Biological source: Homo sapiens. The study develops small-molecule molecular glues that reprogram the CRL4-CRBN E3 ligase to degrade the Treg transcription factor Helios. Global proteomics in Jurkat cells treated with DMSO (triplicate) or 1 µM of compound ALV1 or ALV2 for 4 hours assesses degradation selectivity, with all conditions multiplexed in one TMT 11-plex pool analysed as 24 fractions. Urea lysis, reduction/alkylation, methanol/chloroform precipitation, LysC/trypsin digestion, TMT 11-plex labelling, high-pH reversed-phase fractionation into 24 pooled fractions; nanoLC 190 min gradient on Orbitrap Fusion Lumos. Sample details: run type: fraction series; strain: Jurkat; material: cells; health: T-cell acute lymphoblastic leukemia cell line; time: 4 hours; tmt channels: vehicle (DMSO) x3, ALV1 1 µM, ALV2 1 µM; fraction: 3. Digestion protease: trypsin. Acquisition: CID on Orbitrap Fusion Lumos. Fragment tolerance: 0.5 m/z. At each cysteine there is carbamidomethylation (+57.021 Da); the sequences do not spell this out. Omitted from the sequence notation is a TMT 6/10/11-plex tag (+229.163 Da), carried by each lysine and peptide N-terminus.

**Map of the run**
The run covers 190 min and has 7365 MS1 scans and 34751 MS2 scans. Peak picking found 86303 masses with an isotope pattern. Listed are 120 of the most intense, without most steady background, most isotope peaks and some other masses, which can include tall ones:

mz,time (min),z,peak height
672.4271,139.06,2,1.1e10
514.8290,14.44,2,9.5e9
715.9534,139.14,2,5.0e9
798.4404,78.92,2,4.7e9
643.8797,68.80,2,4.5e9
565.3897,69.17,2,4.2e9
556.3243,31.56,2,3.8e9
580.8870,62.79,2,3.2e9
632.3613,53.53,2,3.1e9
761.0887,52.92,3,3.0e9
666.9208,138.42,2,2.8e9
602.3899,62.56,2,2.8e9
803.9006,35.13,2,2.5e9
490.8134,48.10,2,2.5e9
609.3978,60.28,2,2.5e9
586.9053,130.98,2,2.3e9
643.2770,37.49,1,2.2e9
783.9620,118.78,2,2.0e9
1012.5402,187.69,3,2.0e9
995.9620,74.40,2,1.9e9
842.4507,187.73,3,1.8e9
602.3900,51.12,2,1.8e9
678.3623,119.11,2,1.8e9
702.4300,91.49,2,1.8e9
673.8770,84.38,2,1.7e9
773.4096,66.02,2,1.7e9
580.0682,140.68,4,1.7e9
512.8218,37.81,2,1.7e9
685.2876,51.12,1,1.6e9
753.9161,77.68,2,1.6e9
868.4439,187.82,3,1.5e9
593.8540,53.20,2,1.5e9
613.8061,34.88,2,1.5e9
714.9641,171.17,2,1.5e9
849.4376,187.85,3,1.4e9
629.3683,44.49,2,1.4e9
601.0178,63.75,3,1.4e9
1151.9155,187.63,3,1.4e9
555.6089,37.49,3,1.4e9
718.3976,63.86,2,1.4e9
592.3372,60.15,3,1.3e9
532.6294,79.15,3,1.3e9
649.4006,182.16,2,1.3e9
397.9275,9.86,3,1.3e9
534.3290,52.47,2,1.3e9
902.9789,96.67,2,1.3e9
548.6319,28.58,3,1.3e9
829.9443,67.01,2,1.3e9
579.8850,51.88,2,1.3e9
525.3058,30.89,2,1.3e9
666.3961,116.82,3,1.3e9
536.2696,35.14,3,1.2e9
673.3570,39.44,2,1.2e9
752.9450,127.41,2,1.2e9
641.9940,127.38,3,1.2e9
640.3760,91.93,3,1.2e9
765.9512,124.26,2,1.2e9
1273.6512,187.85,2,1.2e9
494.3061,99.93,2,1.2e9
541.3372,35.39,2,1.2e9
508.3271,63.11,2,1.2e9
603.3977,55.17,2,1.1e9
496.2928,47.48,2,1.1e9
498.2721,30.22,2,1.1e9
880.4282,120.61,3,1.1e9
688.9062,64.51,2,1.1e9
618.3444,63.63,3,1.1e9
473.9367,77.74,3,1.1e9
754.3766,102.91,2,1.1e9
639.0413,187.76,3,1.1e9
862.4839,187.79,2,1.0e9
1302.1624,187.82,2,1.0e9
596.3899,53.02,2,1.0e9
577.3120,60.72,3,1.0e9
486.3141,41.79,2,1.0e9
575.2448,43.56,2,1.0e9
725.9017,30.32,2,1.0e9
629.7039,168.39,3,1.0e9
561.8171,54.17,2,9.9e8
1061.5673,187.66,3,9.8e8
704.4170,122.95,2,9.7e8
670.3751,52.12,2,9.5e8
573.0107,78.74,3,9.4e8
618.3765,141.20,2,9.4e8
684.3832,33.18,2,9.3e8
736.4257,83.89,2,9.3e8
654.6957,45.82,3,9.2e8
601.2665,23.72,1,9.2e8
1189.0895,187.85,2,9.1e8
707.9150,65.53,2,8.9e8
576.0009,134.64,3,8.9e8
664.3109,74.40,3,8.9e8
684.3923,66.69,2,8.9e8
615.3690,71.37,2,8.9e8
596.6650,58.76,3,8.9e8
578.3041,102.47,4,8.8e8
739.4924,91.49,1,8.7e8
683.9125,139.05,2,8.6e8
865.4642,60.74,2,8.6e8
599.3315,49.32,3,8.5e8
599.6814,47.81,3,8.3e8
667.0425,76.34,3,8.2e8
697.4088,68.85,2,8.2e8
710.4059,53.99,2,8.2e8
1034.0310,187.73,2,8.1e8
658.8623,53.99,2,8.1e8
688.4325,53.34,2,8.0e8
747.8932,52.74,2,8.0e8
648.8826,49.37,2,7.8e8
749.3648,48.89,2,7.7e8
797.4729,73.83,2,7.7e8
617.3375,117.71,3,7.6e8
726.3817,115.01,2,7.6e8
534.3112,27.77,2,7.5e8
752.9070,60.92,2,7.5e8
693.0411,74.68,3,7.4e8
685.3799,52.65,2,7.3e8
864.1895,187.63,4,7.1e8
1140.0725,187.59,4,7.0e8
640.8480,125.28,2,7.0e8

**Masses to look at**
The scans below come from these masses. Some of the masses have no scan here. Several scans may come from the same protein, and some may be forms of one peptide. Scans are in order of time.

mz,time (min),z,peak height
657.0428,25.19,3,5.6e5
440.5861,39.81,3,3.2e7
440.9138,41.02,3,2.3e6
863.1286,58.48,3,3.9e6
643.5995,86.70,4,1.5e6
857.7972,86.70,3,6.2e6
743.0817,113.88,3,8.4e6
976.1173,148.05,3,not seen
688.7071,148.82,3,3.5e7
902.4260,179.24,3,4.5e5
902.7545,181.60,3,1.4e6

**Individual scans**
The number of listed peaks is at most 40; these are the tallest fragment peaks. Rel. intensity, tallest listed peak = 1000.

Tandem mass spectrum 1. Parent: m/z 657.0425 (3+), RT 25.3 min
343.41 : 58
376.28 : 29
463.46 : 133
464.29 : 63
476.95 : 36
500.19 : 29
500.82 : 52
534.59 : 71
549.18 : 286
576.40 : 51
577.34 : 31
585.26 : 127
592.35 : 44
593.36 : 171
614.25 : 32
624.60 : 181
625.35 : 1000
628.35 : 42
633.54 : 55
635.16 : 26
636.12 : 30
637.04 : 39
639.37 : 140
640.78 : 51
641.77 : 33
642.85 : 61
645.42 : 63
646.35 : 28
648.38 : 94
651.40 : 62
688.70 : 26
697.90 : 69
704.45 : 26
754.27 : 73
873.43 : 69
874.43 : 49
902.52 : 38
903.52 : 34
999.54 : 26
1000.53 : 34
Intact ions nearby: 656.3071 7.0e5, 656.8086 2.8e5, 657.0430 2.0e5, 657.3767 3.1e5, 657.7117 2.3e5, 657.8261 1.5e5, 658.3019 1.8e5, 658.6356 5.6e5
Peptide: RPSN(+0.98)STPPPTQLSK
ID confidence: 85%
What each peak is: y(1) (376.28); y(2) (463.46); y(8)^2 (549.18); y(3) (576.40); b(10)-H2O^2 (624.60); b(10)^2 (633.54); y(10)^2 (642.85); y(4) (704.45); b(6) (873.43); b(6)+i (874.43); y(6) (902.52); y(7) (999.54)

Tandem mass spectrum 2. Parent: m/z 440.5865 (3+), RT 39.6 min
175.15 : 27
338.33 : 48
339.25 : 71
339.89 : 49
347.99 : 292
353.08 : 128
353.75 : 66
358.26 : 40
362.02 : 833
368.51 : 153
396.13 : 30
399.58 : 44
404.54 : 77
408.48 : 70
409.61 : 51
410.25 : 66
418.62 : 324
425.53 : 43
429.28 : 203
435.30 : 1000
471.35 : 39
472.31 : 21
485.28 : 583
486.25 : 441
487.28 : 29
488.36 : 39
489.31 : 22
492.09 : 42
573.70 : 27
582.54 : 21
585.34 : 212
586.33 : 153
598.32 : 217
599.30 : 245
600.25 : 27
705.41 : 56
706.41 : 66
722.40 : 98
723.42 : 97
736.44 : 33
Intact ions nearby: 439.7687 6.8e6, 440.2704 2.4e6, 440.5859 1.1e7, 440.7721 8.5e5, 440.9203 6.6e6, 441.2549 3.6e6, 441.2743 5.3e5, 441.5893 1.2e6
Peptide: QINHIFYR
ID confidence: 99%
What each peak is: y(1) (175.15); b(1) (358.26); b(4)^2 (362.02); y(5)^2 (368.51); b(5)^2 (418.62); b(2) (471.35); y(3) (485.28); b(3) (585.34); y(4) (598.32); b(4)-NH3 (705.41); b(4) (722.40)

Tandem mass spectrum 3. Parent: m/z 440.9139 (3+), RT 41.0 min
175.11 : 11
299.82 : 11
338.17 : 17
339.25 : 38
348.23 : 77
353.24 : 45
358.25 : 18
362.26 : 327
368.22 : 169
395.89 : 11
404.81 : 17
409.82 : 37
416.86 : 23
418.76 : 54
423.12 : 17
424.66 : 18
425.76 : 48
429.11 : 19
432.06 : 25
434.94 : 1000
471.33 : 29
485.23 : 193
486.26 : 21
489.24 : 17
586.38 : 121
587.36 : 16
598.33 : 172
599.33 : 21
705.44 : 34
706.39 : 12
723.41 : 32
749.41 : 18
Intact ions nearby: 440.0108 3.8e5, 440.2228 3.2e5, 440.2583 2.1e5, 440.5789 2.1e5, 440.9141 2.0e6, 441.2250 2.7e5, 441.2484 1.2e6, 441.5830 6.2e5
Against scan 2, the neutral mass is about 0.98 Da heavier. The peaks in common include that scan's b(1), b(2), b(4)^2, b(5)^2, y(3), y(4) and y(5)^2.
Peptide: QIN(+0.98)HIFYR
ID confidence: 99%
What each peak is: b(4)-H2O^2 (353.24); b(1) (358.25); b(4)^2 (362.26); y(5)^2 (368.22); b(5)-H2O^2 (409.82); y(6)-H2O^2 (416.86); b(5)^2 (418.76); y(6)^2 (425.76); precursor-H2O^3 (434.94); b(2) (471.33); y(3) (485.23); y(3)+i (486.26); b(3) (586.38); b(3)+i (587.36); y(4) (598.33); y(4)+i (599.33); b(4)-H2O (705.44); b(4) (723.41)

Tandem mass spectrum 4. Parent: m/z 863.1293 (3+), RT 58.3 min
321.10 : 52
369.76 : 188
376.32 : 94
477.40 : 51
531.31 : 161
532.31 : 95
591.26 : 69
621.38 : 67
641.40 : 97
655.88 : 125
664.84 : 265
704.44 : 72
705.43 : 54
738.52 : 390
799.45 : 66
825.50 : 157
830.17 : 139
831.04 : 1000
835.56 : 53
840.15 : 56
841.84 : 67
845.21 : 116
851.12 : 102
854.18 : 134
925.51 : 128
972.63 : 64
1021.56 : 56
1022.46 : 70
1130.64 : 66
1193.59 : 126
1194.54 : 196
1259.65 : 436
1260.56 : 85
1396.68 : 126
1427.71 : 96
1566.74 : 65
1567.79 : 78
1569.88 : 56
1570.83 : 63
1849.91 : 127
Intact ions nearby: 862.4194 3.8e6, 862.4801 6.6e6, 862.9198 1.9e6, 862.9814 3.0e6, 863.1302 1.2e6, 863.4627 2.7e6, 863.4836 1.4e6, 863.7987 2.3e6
Peptide: SPVLSNTTTEPASTM(+15.99)SPPPAK
ID confidence: 90%
What each peak is: y(4)^2 (321.10); y(5)^2 (369.76); y(1) (376.32); b(10)-H2O^2 (621.38); y(4) (641.40); y(11)-H2O^2 (655.88); y(11)^2 (664.84); y(5) (738.52); y(6) (825.50); y(14)^2 (830.17); b(16)^2 (925.51); y(7) (972.63); b(18)^2 (1022.46); b(9) (1130.64); b(10) (1259.65); b(10)+i (1260.56); b(12) (1427.71); b(16) (1849.91)

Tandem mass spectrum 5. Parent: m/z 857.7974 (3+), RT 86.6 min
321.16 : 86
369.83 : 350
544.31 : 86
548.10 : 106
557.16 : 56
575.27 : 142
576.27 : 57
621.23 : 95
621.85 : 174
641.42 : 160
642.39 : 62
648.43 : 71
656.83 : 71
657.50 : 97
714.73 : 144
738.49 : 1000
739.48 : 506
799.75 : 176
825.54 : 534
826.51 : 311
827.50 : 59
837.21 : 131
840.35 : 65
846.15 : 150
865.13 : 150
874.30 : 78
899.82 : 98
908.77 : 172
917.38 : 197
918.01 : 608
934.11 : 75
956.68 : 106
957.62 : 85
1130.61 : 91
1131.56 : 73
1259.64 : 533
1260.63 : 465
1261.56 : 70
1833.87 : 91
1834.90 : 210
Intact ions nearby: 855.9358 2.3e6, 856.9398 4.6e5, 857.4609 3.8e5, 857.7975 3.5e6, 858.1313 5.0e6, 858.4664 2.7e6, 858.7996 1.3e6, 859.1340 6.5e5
Relative to scan 4, this peptide measures about 16.00 Da lighter. Shared peaks include that scan's b(9), b(10), y(4), y(4)^2, y(5), y(5)^2 and y(6). Moved by the same mass, divided by the ion's charge: scan 4's b(16) to 1833.87, b(16)^2 to 917.38, y(7) to 956.68, y(11)^2 to 656.83.
Peptide: SPVLSNTTTEPASTMSPPPAK
ID confidence: 90%
What each peak is: y(4)^2 (321.16); y(5)^2 (369.83); y(3) (544.31); b(10)-H2O^2 (621.23); y(4) (641.42); y(4)+i (642.39); y(11)^2 (656.83); b(12)^2 (714.73); y(5) (738.49); y(5)+i (739.48); y(6) (825.54); y(6)+i (826.51); b(6) (827.50); b(15)-H2O^2 (865.13); b(15)^2 (874.30); b(16)^2 (917.38); y(7) (956.68); b(9) (1130.61); b(9)+i (1131.56); b(10) (1259.64); b(10)+i (1260.63); b(16) (1833.87)

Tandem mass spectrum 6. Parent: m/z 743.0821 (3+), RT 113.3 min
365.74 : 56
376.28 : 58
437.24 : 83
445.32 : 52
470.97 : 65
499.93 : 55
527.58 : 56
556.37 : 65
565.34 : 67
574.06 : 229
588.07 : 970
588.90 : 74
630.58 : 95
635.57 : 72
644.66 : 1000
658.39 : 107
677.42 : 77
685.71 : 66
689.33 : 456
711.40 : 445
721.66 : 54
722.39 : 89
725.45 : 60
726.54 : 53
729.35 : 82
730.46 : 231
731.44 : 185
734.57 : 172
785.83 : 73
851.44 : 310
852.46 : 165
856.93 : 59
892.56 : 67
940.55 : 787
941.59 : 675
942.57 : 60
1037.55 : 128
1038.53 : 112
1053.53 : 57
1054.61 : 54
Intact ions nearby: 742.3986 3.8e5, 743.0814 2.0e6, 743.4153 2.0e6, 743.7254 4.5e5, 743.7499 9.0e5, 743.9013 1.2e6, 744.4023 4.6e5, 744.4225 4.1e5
Peptide: QSPPPDWHLPLPQEK
ID confidence: 99%
What each peak is: y(4)^2 (365.74); y(1) (376.28); b(2) (445.32); y(6)^2 (470.97); y(7)^2 (527.58); b(8)^2 (588.07); b(9)^2 (644.66); y(9)^2 (689.33); y(4) (730.46); b(6) (851.44); b(6)+i (852.46); y(6) (940.55); b(7) (1037.55); y(7) (1053.53)

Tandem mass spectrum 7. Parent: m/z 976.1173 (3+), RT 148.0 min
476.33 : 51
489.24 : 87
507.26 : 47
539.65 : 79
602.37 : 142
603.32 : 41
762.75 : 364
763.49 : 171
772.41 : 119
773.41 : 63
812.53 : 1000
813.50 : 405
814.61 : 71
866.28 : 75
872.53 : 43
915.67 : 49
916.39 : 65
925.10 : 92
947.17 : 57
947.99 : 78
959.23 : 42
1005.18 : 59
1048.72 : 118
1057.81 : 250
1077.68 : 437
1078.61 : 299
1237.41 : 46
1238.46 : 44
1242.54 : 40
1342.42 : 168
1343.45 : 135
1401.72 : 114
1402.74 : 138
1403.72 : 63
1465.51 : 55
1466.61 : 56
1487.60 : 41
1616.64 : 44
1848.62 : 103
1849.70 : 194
Peptide: no reliable match

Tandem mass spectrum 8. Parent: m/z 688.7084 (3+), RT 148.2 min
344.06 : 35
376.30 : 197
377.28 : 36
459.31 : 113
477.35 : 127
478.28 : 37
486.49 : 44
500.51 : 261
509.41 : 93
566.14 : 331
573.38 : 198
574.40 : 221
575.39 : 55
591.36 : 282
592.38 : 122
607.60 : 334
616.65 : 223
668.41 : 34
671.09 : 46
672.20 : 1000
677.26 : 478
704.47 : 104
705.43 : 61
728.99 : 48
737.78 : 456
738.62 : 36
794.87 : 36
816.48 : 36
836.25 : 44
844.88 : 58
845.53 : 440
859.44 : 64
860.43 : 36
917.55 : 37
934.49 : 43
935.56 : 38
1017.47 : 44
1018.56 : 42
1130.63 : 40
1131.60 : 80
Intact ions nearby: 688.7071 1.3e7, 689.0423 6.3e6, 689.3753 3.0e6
Peptide: DCSGPLSALTELNTK
ID confidence: 99%
What each peak is: y(1) (376.30); y(1)+i (377.28); y(2)-H2O (459.31); y(2) (477.35); y(2)+i (478.28); b(8)-H2O^2 (500.51); b(8)^2 (509.41); b(9)^2 (566.14); y(3)-H2O (573.38); y(3)-NH3 (574.40); y(3)-NH3+i (575.39); y(3) (591.36); y(3)+i (592.38); b(10)-H2O^2 (607.60); b(10)^2 (616.65); y(4) (704.47); y(4)+i (705.43); b(12)^2 (737.78); y(5)-NH3 (816.48); b(14)^2 (844.88); b(6) (859.44); y(6)-NH3 (917.55); y(6) (934.49); b(8) (1017.47); b(9) (1130.63)

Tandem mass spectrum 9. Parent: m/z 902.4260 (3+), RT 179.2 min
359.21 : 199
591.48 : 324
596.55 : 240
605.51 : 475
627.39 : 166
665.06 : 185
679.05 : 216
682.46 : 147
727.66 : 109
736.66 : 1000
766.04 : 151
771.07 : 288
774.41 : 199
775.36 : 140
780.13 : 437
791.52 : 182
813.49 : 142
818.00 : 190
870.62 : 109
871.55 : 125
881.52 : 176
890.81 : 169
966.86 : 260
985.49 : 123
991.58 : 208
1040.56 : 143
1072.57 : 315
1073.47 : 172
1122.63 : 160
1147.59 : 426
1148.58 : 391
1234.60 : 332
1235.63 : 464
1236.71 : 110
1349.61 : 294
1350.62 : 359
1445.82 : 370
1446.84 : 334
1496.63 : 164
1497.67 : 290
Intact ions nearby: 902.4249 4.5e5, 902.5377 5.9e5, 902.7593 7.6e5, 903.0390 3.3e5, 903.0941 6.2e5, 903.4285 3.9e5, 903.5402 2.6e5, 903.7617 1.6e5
Peptide: EGLNGGGGGGSHFDSPFEFGFTFR
ID confidence: 90%
What each peak is: b(1) (359.21); b(12)-H2O^2 (596.55); b(12)^2 (605.51); y(5) (627.39); b(13)^2 (679.05); b(5)-H2O or y(20)-H2O^3 (682.46); b(14)^2 (736.66); b(15)-H2O^2 (771.07); y(6) (774.41); b(15)^2 (780.13); b(8) (871.55); b(10) (985.49); b(11) (1072.57); b(11)+i (1073.47); y(9) (1147.59); y(9)+i (1148.58); y(10) (1234.60); y(11) (1349.61); y(12) (1496.63)

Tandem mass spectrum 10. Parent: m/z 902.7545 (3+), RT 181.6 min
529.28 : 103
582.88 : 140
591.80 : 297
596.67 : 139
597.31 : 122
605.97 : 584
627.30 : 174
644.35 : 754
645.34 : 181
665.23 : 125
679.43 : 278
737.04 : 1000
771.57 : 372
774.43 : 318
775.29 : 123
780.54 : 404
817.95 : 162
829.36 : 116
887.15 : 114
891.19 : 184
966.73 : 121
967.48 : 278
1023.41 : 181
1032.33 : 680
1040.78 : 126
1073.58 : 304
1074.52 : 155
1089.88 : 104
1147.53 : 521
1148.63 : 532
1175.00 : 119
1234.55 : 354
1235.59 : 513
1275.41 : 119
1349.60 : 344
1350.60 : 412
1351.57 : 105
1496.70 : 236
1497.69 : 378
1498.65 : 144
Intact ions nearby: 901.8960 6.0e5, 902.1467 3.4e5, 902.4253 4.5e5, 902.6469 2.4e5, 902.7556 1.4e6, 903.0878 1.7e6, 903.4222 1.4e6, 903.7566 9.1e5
Compared with scan 9, the neutral mass is about 0.99 Da heavier. The peaks in common include that scan's b(14)^2, b(15)^2, y(5), y(6), y(9), y(10), y(11) and y(12).
Peptide: EGLN(+0.98)GGGGGGSHFDSPFEFGFTFR
ID confidence: 85%
What each peak is: b(3) (529.28); b(12)^2 (605.97); y(5) (627.30); b(4) (644.35); b(4)+i (645.34); b(13)^2 (679.43); b(14)^2 (737.04); b(15)-H2O^2 (771.57); y(6) (774.43); y(6)+i (775.29); b(15)^2 (780.54); b(16)^2 (829.36); b(18)^2 or y(18)-NH3^2 (966.73); y(20)-NH3^2 or y(20)-H2O^2 (1023.41); y(20)^2 (1032.33); b(19)^2 (1040.78); b(11) (1073.58); b(11)+i (1074.52); y(21)^2 (1089.88); y(9) (1147.53); y(23)^2 (1175.00); y(10) (1234.55); y(11) (1349.60); y(12) (1496.70)

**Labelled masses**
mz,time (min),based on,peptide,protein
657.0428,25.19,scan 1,RPSN(+0.98)STPPPTQLSK,PPP2R5D
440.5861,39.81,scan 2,QINHIFYR,PPP2R5D
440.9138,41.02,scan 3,QIN(+0.98)HIFYR,PPP2R5D
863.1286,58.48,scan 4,SPVLSNTTTEPASTM(+15.99)SPPPAK,USP36
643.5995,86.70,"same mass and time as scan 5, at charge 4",SPVLSNTTTEPASTMSPPPAK,USP36
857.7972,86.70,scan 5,SPVLSNTTTEPASTMSPPPAK,USP36
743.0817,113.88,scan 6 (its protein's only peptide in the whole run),QSPPPDWHLPLPQEK,C22orf39 (rests on one peptide)
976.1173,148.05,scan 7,no label,-
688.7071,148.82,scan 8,DCSGPLSALTELNTK,BNIP1
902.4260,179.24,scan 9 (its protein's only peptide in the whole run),EGLNGGGGGGSHFDSPFEFGFTFR,DNAJB6 (rests on one peptide)
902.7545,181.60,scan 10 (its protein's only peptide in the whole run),EGLN(+0.98)GGGGGGSHFDSPFEFGFTFR,DNAJB6 (rests on one peptide)

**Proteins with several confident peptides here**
- Scans 1, 2 and 3: 2 peptides of Serine/threonine-protein phosphatase 2A 56 kDa regulatory subunit delta isoform (PPP2R5D, Q14738). These scans cover residues 58-71 and 279-286 of its 602 residues.